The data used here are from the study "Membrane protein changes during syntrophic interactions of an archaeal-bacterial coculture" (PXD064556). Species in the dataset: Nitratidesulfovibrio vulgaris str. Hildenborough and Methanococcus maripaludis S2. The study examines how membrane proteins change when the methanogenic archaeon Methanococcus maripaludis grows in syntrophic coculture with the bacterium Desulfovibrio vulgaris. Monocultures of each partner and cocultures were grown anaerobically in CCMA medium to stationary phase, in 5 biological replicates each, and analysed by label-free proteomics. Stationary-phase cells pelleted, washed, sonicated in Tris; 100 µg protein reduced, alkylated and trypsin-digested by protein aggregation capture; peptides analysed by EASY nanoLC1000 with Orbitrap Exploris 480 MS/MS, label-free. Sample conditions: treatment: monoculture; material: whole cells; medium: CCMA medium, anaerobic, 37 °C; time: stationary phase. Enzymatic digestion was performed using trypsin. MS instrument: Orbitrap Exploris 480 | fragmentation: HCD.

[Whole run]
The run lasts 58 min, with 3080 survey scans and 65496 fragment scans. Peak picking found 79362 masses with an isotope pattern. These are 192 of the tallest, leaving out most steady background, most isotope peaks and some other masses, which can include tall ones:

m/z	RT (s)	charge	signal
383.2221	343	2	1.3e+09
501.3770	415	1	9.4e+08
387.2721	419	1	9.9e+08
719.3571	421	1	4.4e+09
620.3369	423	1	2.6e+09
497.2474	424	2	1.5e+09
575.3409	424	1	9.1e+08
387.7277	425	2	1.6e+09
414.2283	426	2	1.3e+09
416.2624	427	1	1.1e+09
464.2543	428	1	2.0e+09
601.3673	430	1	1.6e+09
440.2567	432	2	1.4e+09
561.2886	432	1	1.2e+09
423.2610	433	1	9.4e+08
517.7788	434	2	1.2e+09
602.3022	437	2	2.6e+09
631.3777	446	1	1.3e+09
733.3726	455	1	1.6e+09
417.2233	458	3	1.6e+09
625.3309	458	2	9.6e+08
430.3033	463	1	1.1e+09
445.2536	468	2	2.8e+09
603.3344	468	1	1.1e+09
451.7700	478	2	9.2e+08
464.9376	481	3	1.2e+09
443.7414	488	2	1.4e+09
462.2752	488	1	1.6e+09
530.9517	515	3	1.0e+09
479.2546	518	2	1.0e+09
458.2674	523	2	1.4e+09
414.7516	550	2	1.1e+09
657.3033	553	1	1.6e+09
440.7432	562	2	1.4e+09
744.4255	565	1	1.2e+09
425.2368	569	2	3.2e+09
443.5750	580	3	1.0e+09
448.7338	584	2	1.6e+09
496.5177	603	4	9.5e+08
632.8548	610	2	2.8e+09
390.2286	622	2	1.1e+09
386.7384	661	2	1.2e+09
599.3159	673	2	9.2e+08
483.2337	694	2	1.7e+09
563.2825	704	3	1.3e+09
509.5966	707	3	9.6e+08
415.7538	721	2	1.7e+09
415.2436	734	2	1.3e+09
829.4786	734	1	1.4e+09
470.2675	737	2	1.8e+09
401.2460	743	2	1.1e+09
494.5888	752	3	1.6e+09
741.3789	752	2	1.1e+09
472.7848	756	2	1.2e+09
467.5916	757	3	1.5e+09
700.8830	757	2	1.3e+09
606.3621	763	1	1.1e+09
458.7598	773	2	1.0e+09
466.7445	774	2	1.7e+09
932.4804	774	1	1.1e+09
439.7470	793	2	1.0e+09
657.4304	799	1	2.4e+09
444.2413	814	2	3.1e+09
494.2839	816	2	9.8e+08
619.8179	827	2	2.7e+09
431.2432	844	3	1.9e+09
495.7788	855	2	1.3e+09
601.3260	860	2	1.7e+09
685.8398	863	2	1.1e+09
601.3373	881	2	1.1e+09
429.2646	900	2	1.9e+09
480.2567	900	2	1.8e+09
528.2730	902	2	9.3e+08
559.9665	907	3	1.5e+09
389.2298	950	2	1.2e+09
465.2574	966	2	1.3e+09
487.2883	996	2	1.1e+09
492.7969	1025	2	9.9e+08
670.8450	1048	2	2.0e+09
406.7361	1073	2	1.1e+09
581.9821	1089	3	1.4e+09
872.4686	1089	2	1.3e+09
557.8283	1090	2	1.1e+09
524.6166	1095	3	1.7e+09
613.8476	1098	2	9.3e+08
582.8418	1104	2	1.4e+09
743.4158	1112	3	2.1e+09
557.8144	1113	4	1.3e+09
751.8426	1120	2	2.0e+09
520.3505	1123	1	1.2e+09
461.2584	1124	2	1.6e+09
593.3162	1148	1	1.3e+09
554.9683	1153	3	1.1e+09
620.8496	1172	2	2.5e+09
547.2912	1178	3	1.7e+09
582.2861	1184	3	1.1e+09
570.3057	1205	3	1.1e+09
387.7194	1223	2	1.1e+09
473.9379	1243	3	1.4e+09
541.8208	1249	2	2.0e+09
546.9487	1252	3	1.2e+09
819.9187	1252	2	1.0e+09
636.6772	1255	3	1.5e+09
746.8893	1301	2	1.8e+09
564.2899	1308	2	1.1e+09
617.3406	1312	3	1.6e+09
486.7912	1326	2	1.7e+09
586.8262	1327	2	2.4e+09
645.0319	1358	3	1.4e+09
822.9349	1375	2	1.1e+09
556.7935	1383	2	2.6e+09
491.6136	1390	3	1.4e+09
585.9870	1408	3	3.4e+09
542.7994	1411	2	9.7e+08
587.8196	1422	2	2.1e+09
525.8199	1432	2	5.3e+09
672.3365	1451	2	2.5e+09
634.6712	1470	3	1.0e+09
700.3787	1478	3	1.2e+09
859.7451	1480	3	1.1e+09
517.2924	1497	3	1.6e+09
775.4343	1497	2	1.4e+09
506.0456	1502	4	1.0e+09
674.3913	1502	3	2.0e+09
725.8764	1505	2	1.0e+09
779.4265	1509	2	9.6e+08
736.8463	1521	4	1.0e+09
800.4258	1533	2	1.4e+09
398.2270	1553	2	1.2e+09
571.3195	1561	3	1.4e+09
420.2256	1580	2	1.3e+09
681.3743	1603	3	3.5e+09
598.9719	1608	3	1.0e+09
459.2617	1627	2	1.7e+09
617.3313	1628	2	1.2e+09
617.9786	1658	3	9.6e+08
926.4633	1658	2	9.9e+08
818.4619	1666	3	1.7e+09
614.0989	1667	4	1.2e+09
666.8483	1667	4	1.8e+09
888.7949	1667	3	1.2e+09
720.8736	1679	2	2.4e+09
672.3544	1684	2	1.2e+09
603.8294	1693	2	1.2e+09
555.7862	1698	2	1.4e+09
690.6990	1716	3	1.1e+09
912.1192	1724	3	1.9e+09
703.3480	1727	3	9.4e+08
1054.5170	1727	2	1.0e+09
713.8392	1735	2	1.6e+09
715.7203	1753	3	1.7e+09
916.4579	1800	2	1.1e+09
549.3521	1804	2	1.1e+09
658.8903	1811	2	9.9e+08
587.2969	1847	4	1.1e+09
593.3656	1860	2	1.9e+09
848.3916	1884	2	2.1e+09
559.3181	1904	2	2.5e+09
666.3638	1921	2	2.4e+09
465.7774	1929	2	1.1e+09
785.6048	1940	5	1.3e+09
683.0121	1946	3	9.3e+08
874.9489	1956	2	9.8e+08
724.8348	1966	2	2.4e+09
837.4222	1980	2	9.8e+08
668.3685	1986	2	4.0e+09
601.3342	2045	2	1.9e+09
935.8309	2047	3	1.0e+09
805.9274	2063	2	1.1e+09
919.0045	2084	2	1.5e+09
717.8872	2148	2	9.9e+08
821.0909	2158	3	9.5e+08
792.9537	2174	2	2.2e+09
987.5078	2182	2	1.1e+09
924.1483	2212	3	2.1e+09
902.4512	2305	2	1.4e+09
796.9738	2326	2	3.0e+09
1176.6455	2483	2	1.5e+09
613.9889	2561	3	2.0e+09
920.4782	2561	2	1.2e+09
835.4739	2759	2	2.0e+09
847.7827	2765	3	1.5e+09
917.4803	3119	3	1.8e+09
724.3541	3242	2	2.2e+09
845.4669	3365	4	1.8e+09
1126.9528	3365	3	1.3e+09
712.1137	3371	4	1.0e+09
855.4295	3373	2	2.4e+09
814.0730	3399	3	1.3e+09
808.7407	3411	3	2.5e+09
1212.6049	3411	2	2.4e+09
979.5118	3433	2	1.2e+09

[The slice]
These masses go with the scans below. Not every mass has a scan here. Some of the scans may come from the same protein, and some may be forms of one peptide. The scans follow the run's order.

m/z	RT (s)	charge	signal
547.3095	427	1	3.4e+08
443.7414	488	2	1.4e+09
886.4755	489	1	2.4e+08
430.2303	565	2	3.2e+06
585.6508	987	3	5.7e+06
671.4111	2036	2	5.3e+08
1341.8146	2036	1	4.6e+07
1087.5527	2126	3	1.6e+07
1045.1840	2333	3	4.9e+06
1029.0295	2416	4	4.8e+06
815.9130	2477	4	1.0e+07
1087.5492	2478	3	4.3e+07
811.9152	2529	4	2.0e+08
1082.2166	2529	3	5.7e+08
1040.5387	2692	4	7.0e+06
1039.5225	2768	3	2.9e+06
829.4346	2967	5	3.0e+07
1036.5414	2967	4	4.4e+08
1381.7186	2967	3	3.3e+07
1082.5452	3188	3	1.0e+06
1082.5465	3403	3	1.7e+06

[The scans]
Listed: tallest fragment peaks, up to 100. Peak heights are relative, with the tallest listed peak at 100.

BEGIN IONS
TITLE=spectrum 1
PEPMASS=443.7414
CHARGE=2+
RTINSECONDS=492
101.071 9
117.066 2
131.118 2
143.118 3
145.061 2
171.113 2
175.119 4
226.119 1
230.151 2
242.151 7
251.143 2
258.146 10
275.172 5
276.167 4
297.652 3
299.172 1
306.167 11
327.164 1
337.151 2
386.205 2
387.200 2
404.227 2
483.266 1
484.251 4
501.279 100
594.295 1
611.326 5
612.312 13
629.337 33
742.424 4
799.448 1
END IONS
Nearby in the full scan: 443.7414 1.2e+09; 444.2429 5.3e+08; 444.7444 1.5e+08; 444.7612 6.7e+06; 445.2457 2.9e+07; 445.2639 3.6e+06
Sequence: SGIQPQTR
Match probability: 99%
What each peak is: 175.119 y_1, 276.167 y_2, 404.227 y_3, 501.279 y_4, 251.143 y_4++, 629.337 y_5, 742.424 y_6, 799.448 y_7, 145.061 b_2, 258.146 b_3, 386.205 b_4, 387.200 y_3-NH3, 483.266 y_4-H2O, 484.251 y_4-NH3, 612.312 y_5-NH3, 306.167 y_5-H2O++, 594.295 b_6-NH3, 117.066 a_2, 230.151 a_3, 143.118 GI-CO internal, 171.113 GI internal, 226.119 QP internal, 242.151 IQ internal, 299.172 GIQ internal, 101.071 Imm-Q

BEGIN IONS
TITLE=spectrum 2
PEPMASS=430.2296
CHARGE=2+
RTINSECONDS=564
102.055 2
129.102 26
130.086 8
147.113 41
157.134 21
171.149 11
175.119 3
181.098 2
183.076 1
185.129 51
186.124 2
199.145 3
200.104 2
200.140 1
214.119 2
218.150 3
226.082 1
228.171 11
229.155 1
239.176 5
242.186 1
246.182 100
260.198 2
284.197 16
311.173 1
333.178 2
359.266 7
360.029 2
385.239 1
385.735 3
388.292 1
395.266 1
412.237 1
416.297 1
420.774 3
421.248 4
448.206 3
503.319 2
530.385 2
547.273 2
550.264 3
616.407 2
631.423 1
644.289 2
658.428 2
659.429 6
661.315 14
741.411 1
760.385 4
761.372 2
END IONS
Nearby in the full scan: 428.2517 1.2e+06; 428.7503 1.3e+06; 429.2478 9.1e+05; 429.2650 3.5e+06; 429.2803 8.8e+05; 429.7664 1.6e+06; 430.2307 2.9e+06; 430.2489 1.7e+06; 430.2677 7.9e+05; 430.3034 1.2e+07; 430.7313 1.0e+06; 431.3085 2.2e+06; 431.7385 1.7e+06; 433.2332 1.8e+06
Sequence: VVNVDDAK
Match probability: 99%
What each peak is: 147.113 y_1, 218.150 y_2, 333.178 y_3, 448.206 y_4, 547.273 y_5, 661.315 y_6, 760.385 y_7, 199.145 b_2, 129.102 y_1-H2O, 130.086 y_1-NH3, 200.140 y_2-H2O, 644.289 y_6-NH3, 171.149 a_2

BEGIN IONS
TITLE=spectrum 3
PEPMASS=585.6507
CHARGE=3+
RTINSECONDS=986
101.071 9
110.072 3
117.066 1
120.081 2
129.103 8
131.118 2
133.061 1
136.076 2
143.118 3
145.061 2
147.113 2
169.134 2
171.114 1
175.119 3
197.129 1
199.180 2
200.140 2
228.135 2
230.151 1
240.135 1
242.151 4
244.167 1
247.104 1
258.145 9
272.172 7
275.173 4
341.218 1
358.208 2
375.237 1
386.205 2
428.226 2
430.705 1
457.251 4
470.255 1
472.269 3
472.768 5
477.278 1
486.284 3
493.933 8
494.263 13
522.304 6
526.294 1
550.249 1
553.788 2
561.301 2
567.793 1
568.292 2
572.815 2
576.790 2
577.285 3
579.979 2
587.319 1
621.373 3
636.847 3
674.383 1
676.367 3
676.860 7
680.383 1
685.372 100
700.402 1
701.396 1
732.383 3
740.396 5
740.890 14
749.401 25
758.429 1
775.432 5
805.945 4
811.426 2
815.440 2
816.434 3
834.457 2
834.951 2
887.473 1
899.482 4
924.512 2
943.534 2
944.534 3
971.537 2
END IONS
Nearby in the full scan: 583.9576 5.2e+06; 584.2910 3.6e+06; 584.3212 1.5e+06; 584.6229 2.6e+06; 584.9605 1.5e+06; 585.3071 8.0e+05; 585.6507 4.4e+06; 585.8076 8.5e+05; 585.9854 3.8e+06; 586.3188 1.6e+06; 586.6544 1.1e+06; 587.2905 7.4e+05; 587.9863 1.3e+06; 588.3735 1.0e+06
Compared with scan 1, this peptide measures about 868.46 Da heavier. Recurring here: scan 1's b_2, b_3, b_4 and y_1. Shifted by that mass, divided by the ion's charge: that scan's y_4++ to 685.372 (y_11++ here).
Sequence: SGIQPQTREHVFLSR
Match probability: 99%
What each peak is: 175.119 y_1, 375.237 y_3, 522.304 y_4, 621.373 y_5, 758.429 y_6, 887.473 y_7, 572.815 y_9++, 636.847 y_10++, 685.372 y_11++, 749.401 y_12++, 805.945 y_13++, 834.457 y_14++, 145.061 b_2, 258.145 b_3, 386.205 b_4, 567.793 b_10++, 358.208 y_3-NH3, 676.367 y_11-H2O++, 676.860 y_11-NH3++, 740.396 y_12-H2O++, 740.890 y_12-NH3++, 240.135 b_3-H2O, 117.066 a_2, 230.151 a_3, 579.979 prec-NH3+++, 143.118 GI-CO internal, 171.114 GI internal, 242.151 IQ internal, 101.071 Imm-Q, 110.072 Imm-H, 120.081 Imm-F, 834.951 y_14++ M+1

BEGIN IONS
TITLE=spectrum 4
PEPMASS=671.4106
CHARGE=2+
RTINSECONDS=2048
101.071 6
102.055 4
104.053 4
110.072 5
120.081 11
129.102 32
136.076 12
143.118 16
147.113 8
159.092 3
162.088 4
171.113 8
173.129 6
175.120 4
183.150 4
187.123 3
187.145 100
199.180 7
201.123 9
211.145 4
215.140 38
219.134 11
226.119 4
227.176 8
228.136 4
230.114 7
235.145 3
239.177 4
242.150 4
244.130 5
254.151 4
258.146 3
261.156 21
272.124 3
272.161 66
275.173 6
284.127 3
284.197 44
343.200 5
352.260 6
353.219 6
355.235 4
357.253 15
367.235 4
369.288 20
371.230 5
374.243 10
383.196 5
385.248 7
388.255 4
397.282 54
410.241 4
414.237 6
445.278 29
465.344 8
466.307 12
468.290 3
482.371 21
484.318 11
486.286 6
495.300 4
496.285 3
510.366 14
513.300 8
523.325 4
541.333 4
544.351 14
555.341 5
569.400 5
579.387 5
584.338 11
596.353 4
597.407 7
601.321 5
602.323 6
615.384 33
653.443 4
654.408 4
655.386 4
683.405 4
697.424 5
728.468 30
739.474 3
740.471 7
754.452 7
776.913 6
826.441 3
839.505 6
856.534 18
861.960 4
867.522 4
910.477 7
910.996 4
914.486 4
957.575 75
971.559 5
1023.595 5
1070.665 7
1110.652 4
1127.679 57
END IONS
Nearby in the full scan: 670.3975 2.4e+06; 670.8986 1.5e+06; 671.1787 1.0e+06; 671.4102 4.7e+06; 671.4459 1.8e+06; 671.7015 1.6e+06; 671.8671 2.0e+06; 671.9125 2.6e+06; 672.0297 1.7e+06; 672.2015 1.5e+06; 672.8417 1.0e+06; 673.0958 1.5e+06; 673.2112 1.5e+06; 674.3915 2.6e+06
Sequence: TLGITQLAVAINK
Match probability: 99%
What each peak is: 147.113 y_1, 261.156 y_2, 374.243 y_3, 445.278 y_4, 544.351 y_5, 615.384 y_6, 728.468 y_7, 856.534 y_8, 957.575 y_9, 1070.665 y_10, 1127.679 y_11, 215.140 b_2, 272.161 b_3, 385.248 b_4, 129.102 y_1-H2O, 244.130 y_2-NH3, 839.505 y_8-NH3, 1110.652 y_11-NH3, 555.341 y_11-H2O++, 254.151 b_3-H2O, 367.235 b_4-H2O, 187.145 a_2, 357.253 a_4, 143.118 LG-CO internal, 171.113 LG internal, 228.136 IN internal, 230.114 TQ internal, 242.150 QL internal, 284.197 LGI internal, 343.200 ITQ internal, 355.235 LAVA internal, 414.237 TQLA internal, 101.071 Imm-Q

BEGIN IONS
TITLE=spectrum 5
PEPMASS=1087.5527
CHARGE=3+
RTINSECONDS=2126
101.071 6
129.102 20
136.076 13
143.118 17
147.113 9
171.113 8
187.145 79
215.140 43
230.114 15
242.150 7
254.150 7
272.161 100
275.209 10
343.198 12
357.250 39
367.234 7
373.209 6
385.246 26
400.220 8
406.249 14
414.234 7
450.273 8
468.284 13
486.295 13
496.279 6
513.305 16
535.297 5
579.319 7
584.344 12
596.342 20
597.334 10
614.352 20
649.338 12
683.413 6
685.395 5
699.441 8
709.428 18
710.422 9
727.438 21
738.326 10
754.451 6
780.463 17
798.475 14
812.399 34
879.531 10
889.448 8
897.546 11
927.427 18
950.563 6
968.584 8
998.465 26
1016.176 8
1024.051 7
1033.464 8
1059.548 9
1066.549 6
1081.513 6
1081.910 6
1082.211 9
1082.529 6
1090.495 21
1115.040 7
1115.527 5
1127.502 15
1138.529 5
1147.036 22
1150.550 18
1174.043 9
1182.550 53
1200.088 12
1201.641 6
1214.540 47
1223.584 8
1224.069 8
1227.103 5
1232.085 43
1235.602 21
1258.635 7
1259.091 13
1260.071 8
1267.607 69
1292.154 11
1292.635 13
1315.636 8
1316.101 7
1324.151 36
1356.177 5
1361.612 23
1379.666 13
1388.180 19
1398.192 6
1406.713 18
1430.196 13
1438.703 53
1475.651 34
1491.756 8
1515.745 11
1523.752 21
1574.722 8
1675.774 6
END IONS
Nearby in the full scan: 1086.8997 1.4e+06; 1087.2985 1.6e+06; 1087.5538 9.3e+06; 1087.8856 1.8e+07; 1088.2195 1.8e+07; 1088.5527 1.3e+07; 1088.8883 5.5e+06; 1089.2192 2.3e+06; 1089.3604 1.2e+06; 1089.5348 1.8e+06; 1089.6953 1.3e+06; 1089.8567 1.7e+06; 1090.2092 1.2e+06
Compared with scan 4, the neutral mass is about 1918.83 Da heavier. The peaks in common include scan 4's b_2, b_3, b_4 and y_1.
Sequence: TLGITQLAVAINKM(ox)DTVNFSEADYNEMKK
Match probability: 99%
What each peak is: 147.113 y_1, 275.209 y_2, 406.249 y_3, 535.297 y_4, 649.338 y_5, 812.399 y_6, 927.427 y_7, 998.465 y_8, 1127.502 y_9, 1214.540 y_10, 1361.612 y_11, 1475.651 y_12, 738.326 y_12++, 1574.722 y_13, 1675.774 y_14, 1033.464 y_17++, 1090.495 y_18++, 1147.036 y_19++, 1182.550 y_20++, 1232.085 y_21++, 1267.607 y_22++, 1324.151 y_23++, 1388.180 y_24++, 1438.703 y_25++, 1523.752 y_27++, 1016.176 y_27+++, 215.140 b_2, 272.161 b_3, 385.246 b_4, 486.295 b_5, 614.352 b_6, 727.438 b_7, 798.475 b_8, 897.546 b_9, 968.584 b_10, 1024.051 b_19++, 129.102 y_1-H2O, 1138.529 y_19-NH3++, 1150.550 y_20-CH4SO++, 1174.043 y_20-NH3++, 1200.088 y_21-CH4SO++, 1235.602 y_22-CH4SO++, 1259.091 y_22-NH3++, 1292.154 y_23-CH4SO++, 1315.636 y_23-NH3++, 1356.177 y_24-CH4SO++, 1379.666 y_24-NH3++, 1430.196 y_25-NH3++, 1491.756 y_27-CH4SO++, 254.150 b_3-H2O, 367.234 b_4-H2O, 468.284 b_5-H2O, 596.342 b_6-H2O, 709.428 b_7-H2O, 780.463 b_8-H2O, 879.531 b_9-H2O, 950.563 b_10-H2O, 187.145 a_2, 357.250 a_4, 699.441 a_7, 143.118 LG-CO internal, 171.113 LG internal, 230.114 TQ internal, 242.150 QL internal, 343.198 ITQ internal, 400.220 GITQ internal, 414.234 TQLA internal, 101.071 Imm-Q, 136.076 Imm-Y

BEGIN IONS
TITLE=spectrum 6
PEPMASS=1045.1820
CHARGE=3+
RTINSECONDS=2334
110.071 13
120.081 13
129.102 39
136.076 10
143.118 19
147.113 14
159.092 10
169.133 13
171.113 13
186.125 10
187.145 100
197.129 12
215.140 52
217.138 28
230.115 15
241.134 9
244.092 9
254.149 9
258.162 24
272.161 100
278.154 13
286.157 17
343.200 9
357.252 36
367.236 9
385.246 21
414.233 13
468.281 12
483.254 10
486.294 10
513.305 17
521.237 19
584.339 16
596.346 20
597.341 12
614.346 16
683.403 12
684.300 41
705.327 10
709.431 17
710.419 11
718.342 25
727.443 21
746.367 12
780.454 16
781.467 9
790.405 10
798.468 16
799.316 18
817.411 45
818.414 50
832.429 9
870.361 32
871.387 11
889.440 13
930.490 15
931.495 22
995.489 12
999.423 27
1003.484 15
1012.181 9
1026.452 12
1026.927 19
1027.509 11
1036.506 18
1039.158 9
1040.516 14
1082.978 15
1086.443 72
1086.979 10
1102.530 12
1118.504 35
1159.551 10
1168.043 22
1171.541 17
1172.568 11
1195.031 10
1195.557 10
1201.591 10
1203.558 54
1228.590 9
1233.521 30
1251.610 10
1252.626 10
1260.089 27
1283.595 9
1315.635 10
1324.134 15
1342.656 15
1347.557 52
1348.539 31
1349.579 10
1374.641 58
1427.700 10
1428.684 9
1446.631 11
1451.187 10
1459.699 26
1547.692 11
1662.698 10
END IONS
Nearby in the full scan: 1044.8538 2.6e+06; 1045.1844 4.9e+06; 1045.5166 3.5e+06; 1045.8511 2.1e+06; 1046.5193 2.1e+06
Sequence: TLGITQLAVAINKM(ox)DTVNFSEADYNEMK selected as M+1
Match probability: 99%
What each peak is: 147.113 y_1, 278.154 y_2, 521.237 y_4, 684.300 y_5, 799.316 y_6, 870.361 y_7, 999.423 y_8, 1086.443 y_9, 1233.521 y_10, 1347.557 y_11, 1446.631 y_12, 1547.692 y_13, 1662.698 y_14, 1026.452 y_17++, 1082.978 y_18++, 1118.504 y_19++, 1168.043 y_20++, 1203.558 y_21++, 1260.089 y_22++, 1324.134 y_23++, 1374.641 y_24++, 1459.699 y_26++, 215.140 b_2, 272.161 b_3, 385.246 b_4, 486.294 b_5, 614.346 b_6, 727.443 b_7, 798.468 b_8, 129.102 y_1-H2O, 1195.031 y_21-NH3++, 1315.635 y_23-NH3++, 1342.656 y_24-CH4SO++, 1427.700 y_26-CH4SO++, 1451.187 y_26-NH3++, 197.129 b_2-H2O, 254.149 b_3-H2O, 367.236 b_4-H2O, 468.281 b_5-H2O, 596.346 b_6-H2O, 709.431 b_7-H2O, 710.419 b_7-NH3, 780.454 b_8-H2O, 187.145 a_2, 357.252 a_4, 1039.158 prec-NH3+++, 143.118 LG-CO internal, 171.113 LG internal, 230.115 TQ internal, 244.092 NE internal, 343.200 ITQ internal, 414.233 TQLA internal, 120.081 Imm-F, 136.076 Imm-Y

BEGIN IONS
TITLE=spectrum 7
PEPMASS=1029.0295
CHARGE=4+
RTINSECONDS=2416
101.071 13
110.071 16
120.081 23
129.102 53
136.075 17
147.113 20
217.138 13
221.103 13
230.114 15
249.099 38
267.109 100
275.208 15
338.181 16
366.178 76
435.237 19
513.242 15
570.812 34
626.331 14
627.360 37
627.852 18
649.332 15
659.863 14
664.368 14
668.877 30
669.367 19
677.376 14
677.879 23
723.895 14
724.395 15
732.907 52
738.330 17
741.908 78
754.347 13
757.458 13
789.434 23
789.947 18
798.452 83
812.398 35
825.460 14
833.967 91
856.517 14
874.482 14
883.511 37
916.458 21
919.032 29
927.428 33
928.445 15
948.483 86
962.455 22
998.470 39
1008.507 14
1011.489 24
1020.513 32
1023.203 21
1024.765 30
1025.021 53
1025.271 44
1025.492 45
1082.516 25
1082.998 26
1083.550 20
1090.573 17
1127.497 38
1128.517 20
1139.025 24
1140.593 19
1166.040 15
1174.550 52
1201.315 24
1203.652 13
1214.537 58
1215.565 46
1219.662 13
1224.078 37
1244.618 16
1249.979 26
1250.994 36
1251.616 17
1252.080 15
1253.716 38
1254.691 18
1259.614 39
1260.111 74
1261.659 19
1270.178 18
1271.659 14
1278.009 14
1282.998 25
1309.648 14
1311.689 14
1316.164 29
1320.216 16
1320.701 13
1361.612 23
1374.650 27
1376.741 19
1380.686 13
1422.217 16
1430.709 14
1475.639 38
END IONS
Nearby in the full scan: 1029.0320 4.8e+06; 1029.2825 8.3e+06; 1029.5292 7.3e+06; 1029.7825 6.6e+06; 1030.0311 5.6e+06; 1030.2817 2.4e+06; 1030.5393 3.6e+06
Against scan 5, the neutral mass is about 852.45 Da heavier. Shared peaks include scan 5's y_6, y_7, y_8, y_9, y_10, y_11, y_12 and y_12++.
Sequence: EHVFLSRTLGITQLAVAINKMDTVNFSEADYNEMKK
Match probability: 99%
What each peak is: 147.113 y_1, 275.208 y_2, 649.332 y_5, 812.398 y_6, 927.428 y_7, 998.470 y_8, 1127.497 y_9, 1214.537 y_10, 1361.612 y_11, 1475.639 y_12, 738.330 y_12++, 1139.025 y_19++, 1174.550 y_20++, 1224.078 y_21++, 1259.614 y_22++, 1316.164 y_23++, 1430.709 y_25++, 1249.979 y_33+++, 1282.998 y_34+++, 267.109 b_2, 366.178 b_3, 513.242 b_4, 626.331 b_5, 435.237 b_7++, 570.812 b_10++, 1253.716 b_11, 627.360 b_11++, 677.879 b_12++, 741.908 b_13++, 798.452 b_14++, 833.967 b_15++, 883.511 b_16++, 919.032 b_17++, 1219.662 b_22++, 1270.178 b_23++, 1376.741 b_25++, 129.102 y_1-H2O, 1166.040 y_20-NH3++, 1215.565 y_21-NH3++, 249.099 b_2-H2O, 668.877 b_12-H2O++, 669.367 b_12-NH3++, 732.907 b_13-H2O++, 789.434 b_14-H2O++, 789.947 b_14-NH3++, 825.460 b_15-NH3++, 874.482 b_16-H2O++, 1261.659 b_23-NH3++, 338.181 a_3, 1024.765 prec-NH3++++, 230.114 TQ internal, 101.071 Imm-Q, 110.071 Imm-H, 120.081 Imm-F, 136.075 Imm-Y, 1025.021 prec-NH3++++ M+1, 1025.271 prec-NH3++++ M+2, 1260.111 y_22++ M+1

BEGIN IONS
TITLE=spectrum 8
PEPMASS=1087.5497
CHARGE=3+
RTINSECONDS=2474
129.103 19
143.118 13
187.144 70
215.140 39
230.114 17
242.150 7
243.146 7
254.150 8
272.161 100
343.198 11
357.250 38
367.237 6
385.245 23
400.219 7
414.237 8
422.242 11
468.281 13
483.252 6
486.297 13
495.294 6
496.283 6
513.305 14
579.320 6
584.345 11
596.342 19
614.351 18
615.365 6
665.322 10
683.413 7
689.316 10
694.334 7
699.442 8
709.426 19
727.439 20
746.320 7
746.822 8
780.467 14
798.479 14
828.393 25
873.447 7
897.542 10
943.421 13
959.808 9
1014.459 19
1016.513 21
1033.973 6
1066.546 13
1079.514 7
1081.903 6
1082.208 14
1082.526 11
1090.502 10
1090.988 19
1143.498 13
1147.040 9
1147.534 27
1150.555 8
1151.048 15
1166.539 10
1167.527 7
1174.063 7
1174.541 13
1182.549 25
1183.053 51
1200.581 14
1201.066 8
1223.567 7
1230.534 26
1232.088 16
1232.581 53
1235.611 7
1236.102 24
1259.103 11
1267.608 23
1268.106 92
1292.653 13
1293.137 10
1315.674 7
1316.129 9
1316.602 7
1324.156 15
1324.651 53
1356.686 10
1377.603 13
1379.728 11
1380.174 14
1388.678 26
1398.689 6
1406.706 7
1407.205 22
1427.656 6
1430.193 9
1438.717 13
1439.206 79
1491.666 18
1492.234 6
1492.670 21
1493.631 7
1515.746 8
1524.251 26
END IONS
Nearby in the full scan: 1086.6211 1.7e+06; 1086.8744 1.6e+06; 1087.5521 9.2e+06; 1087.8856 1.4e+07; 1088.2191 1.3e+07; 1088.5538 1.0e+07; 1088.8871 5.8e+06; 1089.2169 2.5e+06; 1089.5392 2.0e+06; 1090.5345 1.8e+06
Same precursor as scan 5, but 6 min later. A modification may sit on another residue here, which would move the fragments between the two sites. The peaks in common include that scan's b_9, y_18++, y_19++, y_20++, y_21++, y_22++, y_23++ and y_25++.
Sequence: TLGITQLAVAINKMDTVNFSEADYNEM(ox)KK
Match probability: 99%
What each peak is: 422.242 y_3, 665.322 y_5, 828.393 y_6, 943.421 y_7, 1014.459 y_8, 1143.498 y_9, 1230.534 y_10, 1377.603 y_11, 689.316 y_11++, 1491.666 y_12, 746.320 y_12++, 1090.502 y_18++, 1147.040 y_19++, 1182.549 y_20++, 1232.088 y_21++, 1267.608 y_22++, 1324.156 y_23++, 1438.717 y_25++, 215.140 b_2, 272.161 b_3, 385.245 b_4, 486.297 b_5, 614.351 b_6, 727.439 b_7, 798.479 b_8, 897.542 b_9, 129.103 y_1-H2O, 1166.539 y_10-CH4SO, 1427.656 y_12-CH4SO, 1150.555 y_20-CH4SO++, 1223.567 y_21-NH3++, 1235.611 y_22-CH4SO++, 1259.103 y_22-NH3++, 1406.706 y_25-CH4SO++, 1430.193 y_25-NH3++, 254.150 b_3-H2O, 367.237 b_4-H2O, 468.281 b_5-H2O, 596.342 b_6-H2O, 709.426 b_7-H2O, 780.467 b_8-H2O, 187.144 a_2, 357.250 a_4, 699.442 a_7, 230.114 TQ internal, 242.150 QL internal, 243.146 NK internal, 343.198 ITQ internal, 400.219 GITQ internal, 414.237 TQLA internal, 746.822 y_12++ M+1, 1151.048 y_20-CH4SO++ M+1, 1183.053 y_20++ M+1, 1407.205 y_25-CH4SO++ M+1, 1492.670 y_12 M+1

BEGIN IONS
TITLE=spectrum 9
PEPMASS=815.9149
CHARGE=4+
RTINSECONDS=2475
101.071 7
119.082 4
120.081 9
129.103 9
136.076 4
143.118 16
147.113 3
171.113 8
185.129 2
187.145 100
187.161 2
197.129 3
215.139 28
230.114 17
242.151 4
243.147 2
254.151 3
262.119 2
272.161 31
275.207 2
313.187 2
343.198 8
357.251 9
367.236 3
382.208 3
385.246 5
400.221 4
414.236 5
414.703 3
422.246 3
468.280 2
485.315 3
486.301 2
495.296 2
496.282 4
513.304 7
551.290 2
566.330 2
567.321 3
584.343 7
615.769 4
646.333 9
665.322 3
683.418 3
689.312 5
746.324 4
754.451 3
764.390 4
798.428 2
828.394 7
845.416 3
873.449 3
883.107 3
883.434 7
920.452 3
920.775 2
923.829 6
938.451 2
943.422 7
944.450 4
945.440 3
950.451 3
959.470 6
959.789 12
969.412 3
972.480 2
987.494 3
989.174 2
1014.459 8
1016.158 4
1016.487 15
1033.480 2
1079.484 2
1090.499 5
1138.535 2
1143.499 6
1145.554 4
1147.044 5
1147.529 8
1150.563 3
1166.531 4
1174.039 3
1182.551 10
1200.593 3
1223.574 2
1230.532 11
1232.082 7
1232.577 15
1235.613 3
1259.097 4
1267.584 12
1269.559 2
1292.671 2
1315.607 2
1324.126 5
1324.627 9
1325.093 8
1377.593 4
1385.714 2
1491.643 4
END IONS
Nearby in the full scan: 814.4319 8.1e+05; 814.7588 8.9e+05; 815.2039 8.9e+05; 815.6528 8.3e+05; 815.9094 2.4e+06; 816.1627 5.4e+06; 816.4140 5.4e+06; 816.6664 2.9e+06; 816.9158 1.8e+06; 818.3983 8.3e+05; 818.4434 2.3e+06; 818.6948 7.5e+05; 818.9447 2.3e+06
Same neutral mass as scan 8, in a different charge state and at about the same time. Recurring here: scan 8's y_12, y_12++, y_18++, y_19++, y_20++, y_21++, y_22++ and y_23++.
Sequence: TLGITQLAVAINKMDTVNFSEADYNEM(ox)KK
Match probability: 99%
What each peak is: 147.113 y_1, 275.207 y_2, 422.246 y_3, 551.290 y_4, 665.322 y_5, 828.394 y_6, 414.703 y_6++, 943.422 y_7, 1014.459 y_8, 1143.499 y_9, 1230.532 y_10, 615.769 y_10++, 1377.593 y_11, 689.312 y_11++, 1491.643 y_12, 746.324 y_12++, 969.412 y_16++, 1033.480 y_17++, 1090.499 y_18++, 1147.044 y_19++, 1182.551 y_20++, 1232.082 y_21++, 1267.584 y_22++, 845.416 y_22+++, 1324.126 y_23++, 883.107 y_23+++, 959.470 y_25+++, 1016.158 y_27+++, 215.139 b_2, 272.161 b_3, 385.246 b_4, 486.301 b_5, 129.103 y_1-H2O, 1166.531 y_10-CH4SO, 1138.535 y_19-NH3++, 1174.039 y_20-NH3++, 1223.574 y_21-NH3++, 1259.097 y_22-NH3++, 1315.607 y_23-NH3++, 197.129 b_2-H2O, 254.151 b_3-H2O, 367.236 b_4-H2O, 468.280 b_5-H2O, 187.145 a_2, 357.251 a_4, 143.118 LG-CO internal, 171.113 LG internal, 185.129 LA internal, 230.114 TQ internal, 242.151 QL internal, 243.147 NK internal, 262.119 NF internal, 313.187 QLA internal, 343.198 ITQ internal, 400.221 GITQ internal, 414.236 TQLA internal, 101.071 Imm-Q, 120.081 Imm-F, 136.076 Imm-Y, 883.434 y_23+++ M+1, 1232.577 y_21++ M+1, 1324.627 y_23++ M+1

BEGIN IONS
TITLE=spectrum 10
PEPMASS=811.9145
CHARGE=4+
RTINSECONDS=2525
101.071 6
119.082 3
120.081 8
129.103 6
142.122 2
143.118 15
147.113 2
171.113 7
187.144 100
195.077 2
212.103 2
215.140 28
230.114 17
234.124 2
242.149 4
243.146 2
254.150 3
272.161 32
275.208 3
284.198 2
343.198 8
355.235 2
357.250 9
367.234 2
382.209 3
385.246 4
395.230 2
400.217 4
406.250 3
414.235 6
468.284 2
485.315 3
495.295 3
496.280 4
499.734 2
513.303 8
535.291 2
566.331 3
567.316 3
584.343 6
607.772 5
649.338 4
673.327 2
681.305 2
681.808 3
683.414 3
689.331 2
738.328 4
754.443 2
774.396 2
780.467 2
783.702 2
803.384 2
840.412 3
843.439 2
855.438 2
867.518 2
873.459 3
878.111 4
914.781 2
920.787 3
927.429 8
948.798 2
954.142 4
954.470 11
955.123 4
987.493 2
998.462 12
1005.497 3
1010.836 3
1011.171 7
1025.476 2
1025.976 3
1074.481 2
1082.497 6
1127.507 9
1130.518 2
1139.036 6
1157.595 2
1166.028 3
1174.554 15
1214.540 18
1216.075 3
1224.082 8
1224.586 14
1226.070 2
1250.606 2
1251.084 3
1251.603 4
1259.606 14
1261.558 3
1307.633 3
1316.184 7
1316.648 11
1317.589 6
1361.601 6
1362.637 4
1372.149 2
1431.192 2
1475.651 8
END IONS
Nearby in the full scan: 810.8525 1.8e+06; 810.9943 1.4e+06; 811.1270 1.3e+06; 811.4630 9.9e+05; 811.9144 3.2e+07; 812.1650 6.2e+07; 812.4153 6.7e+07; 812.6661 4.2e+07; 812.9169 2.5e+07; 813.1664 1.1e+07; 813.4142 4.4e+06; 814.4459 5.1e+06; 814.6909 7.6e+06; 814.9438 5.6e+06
Compared with scan 8, the neutral mass is about 16.00 Da lighter. Recurring here: scan 8's b_2, b_3 and b_4. Moved by the same mass: that scan's y_3 to 406.250, y_5 to 649.338, y_7 to 927.429, y_8 to 998.462, y_9 to 1127.507.
Sequence: TLGITQLAVAINKMDTVNFSEADYNEMKK
Match probability: 98%
What each peak is: 147.113 y_1, 275.208 y_2, 406.250 y_3, 535.291 y_4, 649.338 y_5, 927.429 y_7, 998.462 y_8, 499.734 y_8++, 1127.507 y_9, 1214.540 y_10, 607.772 y_10++, 1361.601 y_11, 681.305 y_11++, 1475.651 y_12, 738.328 y_12++, 1025.476 y_17++, 1082.497 y_18++, 1139.036 y_19++, 1174.554 y_20++, 1224.082 y_21++, 1259.606 y_22++, 954.142 y_25+++, 1010.836 y_27+++, 215.140 b_2, 272.161 b_3, 385.246 b_4, 129.103 y_1-H2O, 1130.518 y_19-NH3++, 1166.028 y_20-NH3++, 1250.606 y_22-H2O++, 1251.084 y_22-NH3++, 1307.633 y_23-NH3++, 254.150 b_3-H2O, 367.234 b_4-H2O, 468.284 b_5-H2O, 780.467 b_8-H2O, 187.144 a_2, 357.250 a_4, 143.118 LG-CO internal, 171.113 LG internal, 212.103 TQ-H2O internal, 230.114 TQ internal, 242.149 QL internal, 243.146 NK internal, 284.198 LGI internal, 343.198 ITQ internal, 355.235 LAVA internal, 400.217 GITQ internal, 414.235 TQLA internal, 101.071 Imm-Q, 120.081 Imm-F, 681.808 y_11++ M+1, 954.470 y_25+++ M+1, 1011.171 y_27+++ M+1, 1025.976 y_17++ M+1, 1224.586 y_21++ M+1

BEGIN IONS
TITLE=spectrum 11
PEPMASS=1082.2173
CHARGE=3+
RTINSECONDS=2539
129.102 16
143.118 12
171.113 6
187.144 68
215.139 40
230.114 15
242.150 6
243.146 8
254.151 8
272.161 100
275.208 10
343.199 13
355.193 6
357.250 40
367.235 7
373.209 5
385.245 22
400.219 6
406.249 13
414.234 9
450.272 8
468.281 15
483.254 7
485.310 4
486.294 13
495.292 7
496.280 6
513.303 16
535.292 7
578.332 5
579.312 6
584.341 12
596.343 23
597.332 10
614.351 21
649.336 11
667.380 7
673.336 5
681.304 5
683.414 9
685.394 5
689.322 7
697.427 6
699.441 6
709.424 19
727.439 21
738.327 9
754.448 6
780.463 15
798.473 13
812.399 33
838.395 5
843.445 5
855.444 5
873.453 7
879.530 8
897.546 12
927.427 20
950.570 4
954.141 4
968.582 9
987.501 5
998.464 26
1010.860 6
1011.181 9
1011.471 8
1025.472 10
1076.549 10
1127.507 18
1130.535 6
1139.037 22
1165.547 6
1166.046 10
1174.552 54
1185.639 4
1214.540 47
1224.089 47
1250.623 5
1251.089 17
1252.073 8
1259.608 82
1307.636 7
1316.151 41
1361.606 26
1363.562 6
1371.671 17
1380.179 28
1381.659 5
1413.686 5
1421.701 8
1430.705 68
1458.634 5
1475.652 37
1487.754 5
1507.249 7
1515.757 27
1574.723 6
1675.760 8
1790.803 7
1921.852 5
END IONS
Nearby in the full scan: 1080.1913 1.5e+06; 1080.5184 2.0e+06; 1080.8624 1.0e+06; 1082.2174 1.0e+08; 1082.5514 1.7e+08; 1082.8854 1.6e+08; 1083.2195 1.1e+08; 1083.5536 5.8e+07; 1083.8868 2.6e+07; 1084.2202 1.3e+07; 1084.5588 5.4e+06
Same neutral mass as scan 10, at another charge and at about the same time. Recurring here: scan 10's y_11++, y_12, y_12++, y_17++, y_19++, y_20++, y_21++ and y_22++.
Sequence: TLGITQLAVAINKMDTVNFSEADYNEMKK
Match probability: 99%
What each peak is: 275.208 y_2, 406.249 y_3, 535.292 y_4, 649.336 y_5, 812.399 y_6, 927.427 y_7, 998.464 y_8, 1127.507 y_9, 1214.540 y_10, 1361.606 y_11, 681.304 y_11++, 1475.652 y_12, 738.327 y_12++, 1574.723 y_13, 1675.760 y_14, 838.395 y_14++, 1790.803 y_15, 1921.852 y_16, 1025.472 y_17++, 1139.037 y_19++, 1174.552 y_20++, 1224.089 y_21++, 1259.608 y_22++, 1316.151 y_23++, 1380.179 y_24++, 1430.705 y_25++, 1515.757 y_27++, 215.139 b_2, 272.161 b_3, 385.245 b_4, 486.294 b_5, 614.351 b_6, 727.439 b_7, 798.473 b_8, 897.546 b_9, 968.582 b_10, 129.102 y_1-H2O, 1458.634 y_12-NH3, 1165.547 y_20-H2O++, 1166.046 y_20-NH3++, 1251.089 y_22-NH3++, 1307.636 y_23-NH3++, 1371.671 y_24-NH3++, 1421.701 y_25-H2O++, 1507.249 y_27-NH3++, 254.151 b_3-H2O, 367.235 b_4-H2O, 468.281 b_5-H2O, 596.343 b_6-H2O, 597.332 b_6-NH3, 709.424 b_7-H2O, 780.463 b_8-H2O, 879.530 b_9-H2O, 950.570 b_10-H2O, 187.144 a_2, 357.250 a_4, 699.441 a_7, 1076.549 prec-NH3+++, 143.118 LG-CO internal, 171.113 LG internal, 230.114 TQ internal, 242.150 QL internal, 243.146 NK internal, 343.199 ITQ internal, 400.219 GITQ internal, 414.234 TQLA internal

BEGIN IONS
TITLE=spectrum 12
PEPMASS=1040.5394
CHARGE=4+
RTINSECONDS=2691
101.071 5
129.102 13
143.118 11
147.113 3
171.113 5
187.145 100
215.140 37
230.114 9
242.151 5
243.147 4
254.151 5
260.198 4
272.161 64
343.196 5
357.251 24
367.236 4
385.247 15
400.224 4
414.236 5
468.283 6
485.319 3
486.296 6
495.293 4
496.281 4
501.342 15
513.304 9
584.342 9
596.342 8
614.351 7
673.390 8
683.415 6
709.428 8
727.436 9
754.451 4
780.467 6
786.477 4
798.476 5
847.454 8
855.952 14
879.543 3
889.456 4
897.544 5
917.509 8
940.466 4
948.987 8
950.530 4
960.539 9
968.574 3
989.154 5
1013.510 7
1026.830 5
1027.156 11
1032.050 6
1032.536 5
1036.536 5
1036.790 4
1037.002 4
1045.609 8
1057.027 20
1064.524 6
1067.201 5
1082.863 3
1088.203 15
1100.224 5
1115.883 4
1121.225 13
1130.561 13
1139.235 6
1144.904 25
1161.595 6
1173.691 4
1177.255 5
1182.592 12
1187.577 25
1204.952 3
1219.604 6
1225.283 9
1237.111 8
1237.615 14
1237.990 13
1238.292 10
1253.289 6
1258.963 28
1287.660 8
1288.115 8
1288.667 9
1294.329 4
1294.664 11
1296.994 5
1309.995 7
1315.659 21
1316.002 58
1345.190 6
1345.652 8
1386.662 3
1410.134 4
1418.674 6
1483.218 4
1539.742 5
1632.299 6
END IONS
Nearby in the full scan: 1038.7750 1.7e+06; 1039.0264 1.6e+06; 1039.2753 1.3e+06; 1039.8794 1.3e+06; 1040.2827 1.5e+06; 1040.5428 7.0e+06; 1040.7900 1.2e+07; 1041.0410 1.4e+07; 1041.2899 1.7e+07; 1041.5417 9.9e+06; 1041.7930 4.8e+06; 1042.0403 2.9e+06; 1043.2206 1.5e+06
Compared with scan 5, this peptide measures about 898.49 Da heavier. Shared peaks include that scan's b_4, b_5, b_6, b_7, b_8, b_9, b_10 and y_1. Shifted by that mass, divided by the ion's charge: that scan's y_2 to 1173.691 (y_10 here), y_12++ to 1187.577 (y_20++ here), y_18++ to 1539.742 (y_26++ here), y_27+++ to 1315.659 (y_35+++ here).
Sequence: TLGITQLAVAINKM(ox)DTVNFSEADYNEMKKMLGDQLLK
Match probability: 99%
What each peak is: 147.113 y_1, 260.198 y_2, 187.145 y_3++, 501.342 y_4, 673.390 y_6, 786.477 y_7, 917.509 y_8, 1045.609 y_9, 1173.691 y_10, 855.952 y_14++, 948.987 y_16++, 1013.510 y_17++, 1057.027 y_18++, 1130.561 y_19++, 1187.577 y_20++, 1237.111 y_21++, 1418.674 y_24++, 1539.742 y_26++, 1026.830 y_26+++, 1064.524 y_27+++, 1088.203 y_28+++, 1121.225 y_29+++, 1144.904 y_30+++, 1182.592 y_31+++, 1225.283 y_32+++, 1258.963 y_33+++, 1315.659 y_35+++, 215.140 b_2, 272.161 b_3, 385.247 b_4, 486.296 b_5, 614.351 b_6, 727.436 b_7, 798.476 b_8, 897.544 b_9, 968.574 b_10, 950.530 b_18++, 129.102 y_1-H2O, 940.466 y_16-NH3++, 1386.662 y_24-CH4SO++, 254.151 b_3-H2O, 367.236 b_4-H2O, 468.283 b_5-H2O, 596.342 b_6-H2O, 709.428 b_7-H2O, 780.467 b_8-H2O, 879.543 b_9-H2O, 357.251 a_4, 143.118 LG-CO internal, 171.113 LG internal, 230.114 TQ internal, 242.151 QL internal, 243.147 NK internal, 343.196 ITQ internal, 400.224 GITQ internal, 414.236 TQLA internal, 101.071 Imm-Q, 1027.156 y_26+++ M+1, 1237.615 y_21++ M+1, 1316.002 y_35+++ M+1

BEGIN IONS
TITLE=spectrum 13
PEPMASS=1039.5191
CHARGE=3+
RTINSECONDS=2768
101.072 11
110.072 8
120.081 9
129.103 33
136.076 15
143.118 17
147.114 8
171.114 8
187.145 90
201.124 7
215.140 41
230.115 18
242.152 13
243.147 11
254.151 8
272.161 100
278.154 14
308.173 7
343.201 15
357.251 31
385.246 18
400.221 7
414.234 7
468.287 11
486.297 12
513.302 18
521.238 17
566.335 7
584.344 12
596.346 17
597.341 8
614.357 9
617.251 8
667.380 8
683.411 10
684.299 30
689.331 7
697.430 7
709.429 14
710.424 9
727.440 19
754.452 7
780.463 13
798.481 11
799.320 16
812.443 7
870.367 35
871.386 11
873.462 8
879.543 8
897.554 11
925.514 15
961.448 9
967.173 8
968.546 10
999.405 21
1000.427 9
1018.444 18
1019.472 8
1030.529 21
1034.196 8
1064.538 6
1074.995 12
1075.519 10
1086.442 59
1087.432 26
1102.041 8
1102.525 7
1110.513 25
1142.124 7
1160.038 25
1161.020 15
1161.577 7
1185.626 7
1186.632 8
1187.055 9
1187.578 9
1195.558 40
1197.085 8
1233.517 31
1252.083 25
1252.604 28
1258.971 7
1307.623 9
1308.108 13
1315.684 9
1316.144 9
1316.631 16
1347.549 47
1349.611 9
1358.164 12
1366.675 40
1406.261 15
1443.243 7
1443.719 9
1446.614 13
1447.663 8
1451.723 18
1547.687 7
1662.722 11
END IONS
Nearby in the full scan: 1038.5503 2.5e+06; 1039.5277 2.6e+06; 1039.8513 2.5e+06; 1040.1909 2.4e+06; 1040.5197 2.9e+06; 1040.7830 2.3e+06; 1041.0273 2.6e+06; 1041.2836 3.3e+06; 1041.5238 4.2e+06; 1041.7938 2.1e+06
Against scan 10, the neutral mass is about 128.09 Da lighter. Recurring here: that scan's b_2, b_3, b_4 and y_1. Moved by the same mass: scan 10's y_3 to 278.154 (y_2 here), y_5 to 521.238 (y_4 here), y_7 to 799.320 (y_6 here), y_8 to 870.367 (y_7 here), y_9 to 999.405 (y_8 here).
Sequence: TLGITQLAVAINKMDTVNFSEADYNEMK
Match probability: 99%
What each peak is: 147.114 y_1, 278.154 y_2, 521.238 y_4, 684.299 y_5, 799.320 y_6, 870.367 y_7, 999.405 y_8, 1086.442 y_9, 1233.517 y_10, 617.251 y_10++, 1347.549 y_11, 1446.614 y_12, 1547.687 y_13, 1662.722 y_14, 1018.444 y_17++, 1074.995 y_18++, 1110.513 y_19++, 1160.038 y_20++, 1195.558 y_21++, 1252.083 y_22++, 1316.144 y_23++, 1366.675 y_24++, 1451.723 y_26++, 215.140 b_2, 272.161 b_3, 385.246 b_4, 486.297 b_5, 614.357 b_6, 727.440 b_7, 798.481 b_8, 897.554 b_9, 129.103 y_1-H2O, 1187.055 y_21-NH3++, 1307.623 y_23-NH3++, 254.151 b_3-H2O, 468.287 b_5-H2O, 596.346 b_6-H2O, 709.429 b_7-H2O, 780.463 b_8-H2O, 879.543 b_9-H2O, 187.145 a_2, 357.251 a_4, 143.118 LG-CO internal, 171.114 LG internal, 201.124 TV internal, 230.115 TQ internal, 242.152 QL internal, 243.147 NK internal, 343.201 ITQ internal, 400.221 GITQ internal, 414.234 TQLA internal, 101.072 Imm-Q, 120.081 Imm-F, 136.076 Imm-Y

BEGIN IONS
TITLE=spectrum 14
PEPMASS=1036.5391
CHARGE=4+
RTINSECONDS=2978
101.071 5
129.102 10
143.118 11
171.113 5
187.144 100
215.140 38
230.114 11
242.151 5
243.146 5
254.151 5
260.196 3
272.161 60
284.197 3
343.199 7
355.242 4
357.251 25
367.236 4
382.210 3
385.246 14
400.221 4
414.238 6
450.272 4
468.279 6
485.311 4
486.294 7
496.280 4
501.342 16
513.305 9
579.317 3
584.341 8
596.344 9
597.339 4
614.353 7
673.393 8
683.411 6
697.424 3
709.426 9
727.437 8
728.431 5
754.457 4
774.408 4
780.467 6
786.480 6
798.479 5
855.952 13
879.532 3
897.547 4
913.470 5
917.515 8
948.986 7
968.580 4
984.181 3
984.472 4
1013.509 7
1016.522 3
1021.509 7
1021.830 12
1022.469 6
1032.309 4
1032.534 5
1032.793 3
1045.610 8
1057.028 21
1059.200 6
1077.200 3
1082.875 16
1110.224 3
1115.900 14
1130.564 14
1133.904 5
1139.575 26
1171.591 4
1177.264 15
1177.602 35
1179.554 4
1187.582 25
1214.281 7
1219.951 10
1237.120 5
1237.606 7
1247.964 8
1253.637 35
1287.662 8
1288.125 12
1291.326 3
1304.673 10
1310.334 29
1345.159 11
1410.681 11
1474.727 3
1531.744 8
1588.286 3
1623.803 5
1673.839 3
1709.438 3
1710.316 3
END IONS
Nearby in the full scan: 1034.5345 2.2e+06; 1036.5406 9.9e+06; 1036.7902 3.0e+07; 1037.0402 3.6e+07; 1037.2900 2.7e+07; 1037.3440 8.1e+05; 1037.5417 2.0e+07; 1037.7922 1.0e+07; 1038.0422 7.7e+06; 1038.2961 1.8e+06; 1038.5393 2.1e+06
Relative to scan 12, the neutral mass is about 16.00 Da lighter. Shared peaks include scan 12's y_9, y_14++, y_16++, y_17++, y_18++, y_19++, y_20++ and y_21++. Shifted by that mass, divided by the ion's charge: scan 12's y_24++ to 1410.681, y_26++ to 1531.744, y_26+++ to 1021.509, y_27+++ to 1059.200, y_28+++ to 1082.875.
Sequence: TLGITQLAVAINKMDTVNFSEADYNEMKKMLGDQLLK
Match probability: 99%
What each peak is: 260.196 y_2, 187.144 y_3++, 501.342 y_4, 673.393 y_6, 786.480 y_7, 917.515 y_8, 1045.610 y_9, 774.408 y_13++, 855.952 y_14++, 913.470 y_15++, 948.986 y_16++, 1013.509 y_17++, 1057.028 y_18++, 1130.564 y_19++, 1187.582 y_20++, 1237.120 y_21++, 1287.662 y_22++, 1345.159 y_23++, 1410.681 y_24++, 1474.727 y_25++, 1531.744 y_26++, 1021.509 y_26+++, 1588.286 y_27++, 1059.200 y_27+++, 1623.803 y_28++, 1082.875 y_28+++, 1115.900 y_29+++, 1139.575 y_30+++, 1177.264 y_31+++, 1219.951 y_32+++, 1253.637 y_33+++, 1291.326 y_34+++, 1310.334 y_35+++, 215.140 b_2, 272.161 b_3, 385.246 b_4, 486.294 b_5, 614.353 b_6, 727.437 b_7, 798.479 b_8, 897.547 b_9, 968.580 b_10, 129.102 y_1-H2O, 254.151 b_3-H2O, 367.236 b_4-H2O, 468.279 b_5-H2O, 596.344 b_6-H2O, 597.339 b_6-NH3, 709.426 b_7-H2O, 780.467 b_8-H2O, 879.532 b_9-H2O, 357.251 a_4, 143.118 LG-CO internal, 171.113 LG internal, 230.114 TQ internal, 242.151 QL internal, 243.146 NK internal, 284.197 LGI internal, 343.199 ITQ internal, 400.221 GITQ internal, 414.238 TQLA internal, 101.071 Imm-Q, 1177.602 y_31+++ M+1

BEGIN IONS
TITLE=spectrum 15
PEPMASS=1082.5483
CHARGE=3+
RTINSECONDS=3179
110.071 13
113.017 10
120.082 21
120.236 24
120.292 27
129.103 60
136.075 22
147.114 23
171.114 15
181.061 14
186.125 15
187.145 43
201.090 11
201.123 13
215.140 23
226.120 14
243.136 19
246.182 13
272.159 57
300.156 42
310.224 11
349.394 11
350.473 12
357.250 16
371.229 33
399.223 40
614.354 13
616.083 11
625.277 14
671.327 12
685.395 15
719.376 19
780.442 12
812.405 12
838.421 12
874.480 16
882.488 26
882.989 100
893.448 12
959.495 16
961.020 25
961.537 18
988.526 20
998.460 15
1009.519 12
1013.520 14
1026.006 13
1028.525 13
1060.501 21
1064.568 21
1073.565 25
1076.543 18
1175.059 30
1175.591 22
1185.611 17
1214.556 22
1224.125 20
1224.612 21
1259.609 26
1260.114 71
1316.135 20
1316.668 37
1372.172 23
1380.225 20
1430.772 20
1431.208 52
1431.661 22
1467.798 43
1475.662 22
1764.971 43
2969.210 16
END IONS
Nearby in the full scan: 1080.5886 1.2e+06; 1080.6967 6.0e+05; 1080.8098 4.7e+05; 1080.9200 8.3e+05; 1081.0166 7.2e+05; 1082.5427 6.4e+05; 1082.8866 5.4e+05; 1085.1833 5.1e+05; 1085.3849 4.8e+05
Relative to scan 11, the neutral mass is about 0.99 Da heavier. The peaks in common include that scan's b_2, b_3, b_6, y_6, y_8, y_10 and y_12. Shifted by that mass, divided by the ion's charge: that scan's y_20++ to 1175.059, y_22++ to 1260.114, y_23++ to 1316.668, y_25++ to 1431.208.
Sequence: TLGITQLAVAIN(deam)KMDTVNFSEADYNEMKK
Match probability: 80%
What each peak is: 147.114 y_1, 812.405 y_6, 998.460 y_8, 1214.556 y_10, 1475.662 y_12, 1175.059 y_20++, 1260.114 y_22++, 1316.668 y_23++, 1431.208 y_25++, 215.140 b_2, 272.159 b_3, 614.354 b_6, 129.103 y_1-H2O, 1372.172 y_24-NH3++, 187.145 a_2, 1076.543 prec-H2O+++, 300.156 AIN(deam) internal, 120.082 Imm-F, 136.075 Imm-Y

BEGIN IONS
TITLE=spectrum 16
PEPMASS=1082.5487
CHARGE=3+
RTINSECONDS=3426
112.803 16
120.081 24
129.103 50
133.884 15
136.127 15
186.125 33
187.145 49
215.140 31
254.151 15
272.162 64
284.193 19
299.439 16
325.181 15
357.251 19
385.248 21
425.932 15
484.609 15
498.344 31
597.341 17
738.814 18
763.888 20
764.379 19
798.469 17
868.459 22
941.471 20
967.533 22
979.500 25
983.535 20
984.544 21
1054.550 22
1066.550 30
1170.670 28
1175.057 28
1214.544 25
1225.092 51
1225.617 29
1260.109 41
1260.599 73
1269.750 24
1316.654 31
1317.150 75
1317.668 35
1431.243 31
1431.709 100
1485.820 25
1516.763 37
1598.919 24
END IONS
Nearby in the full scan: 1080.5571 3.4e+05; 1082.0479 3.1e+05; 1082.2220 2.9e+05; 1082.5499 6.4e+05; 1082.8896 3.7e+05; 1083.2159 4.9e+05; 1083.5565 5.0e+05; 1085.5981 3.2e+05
Sequence: TLGITQLAVAIN(deam)KMDTVNFSEADYNEMKK
Match probability: 45%
Close rivals: TLGITQLAVAINKMDTVN(deam)FSEADYNEMKK (prob. 35%)
What each peak is, assuming the first: 1214.544 y_10, 1175.057 y_20++, 1260.109 y_22++, 1316.654 y_23++, 215.140 b_2, 272.162 b_3, 385.248 b_4, 798.469 b_8, 129.103 y_1-H2O, 254.151 b_3-H2O, 187.145 a_2, 357.251 a_4, 120.081 Imm-F, 1260.599 y_22++ M+1, 1317.150 y_23++ M+1

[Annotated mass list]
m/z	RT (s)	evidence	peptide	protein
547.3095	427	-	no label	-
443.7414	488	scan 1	SGIQPQTR	tuf
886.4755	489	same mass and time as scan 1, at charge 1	SGIQPQTR	tuf
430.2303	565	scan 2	VVNVDDAK	tuf
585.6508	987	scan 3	SGIQPQTREHVFLSR	tuf
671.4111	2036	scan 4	TLGITQLAVAINK	tuf
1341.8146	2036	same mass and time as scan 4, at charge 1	TLGITQLAVAINK	tuf
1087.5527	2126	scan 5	TLGITQLAVAINKM(ox)DTVNFSEADYNEMKK	tuf
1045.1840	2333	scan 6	TLGITQLAVAINKM(ox)DTVNFSEADYNEMK selected as M+1	tuf
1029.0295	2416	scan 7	EHVFLSRTLGITQLAVAINKMDTVNFSEADYNEMKK	tuf
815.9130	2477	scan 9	TLGITQLAVAINKMDTVNFSEADYNEM(ox)KK	tuf
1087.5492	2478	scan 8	TLGITQLAVAINKMDTVNFSEADYNEM(ox)KK	tuf
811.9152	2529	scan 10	TLGITQLAVAINKMDTVNFSEADYNEMKK	tuf
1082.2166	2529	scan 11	TLGITQLAVAINKMDTVNFSEADYNEMKK	tuf
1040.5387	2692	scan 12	TLGITQLAVAINKM(ox)DTVNFSEADYNEMKKMLGDQLLK	tuf
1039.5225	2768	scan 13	TLGITQLAVAINKMDTVNFSEADYNEMK	tuf
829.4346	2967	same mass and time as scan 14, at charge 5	TLGITQLAVAINKMDTVNFSEADYNEMKKMLGDQLLK	tuf
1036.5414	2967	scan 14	TLGITQLAVAINKMDTVNFSEADYNEMKKMLGDQLLK	tuf
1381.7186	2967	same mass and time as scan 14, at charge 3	TLGITQLAVAINKMDTVNFSEADYNEMKKMLGDQLLK	tuf
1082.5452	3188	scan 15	TLGITQLAVAIN(deam)KMDTVNFSEADYNEMKK (uncertain)	tuf, if the peptide is right
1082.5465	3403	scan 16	TLGITQLAVAIN(deam)KMDTVNFSEADYNEMKK (only a guess)	tuf, if the peptide is right

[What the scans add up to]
- Scans 1, 2, 3, 4, 5, 6, 7, 8, 9, 10, 11, 12, 13 and 14: 8 peptides of Elongation factor 1-alpha (tuf, Q6LXI1). These scans cover residues 115-174 of its 428 residues. Scans 15 and 16 may belong here too.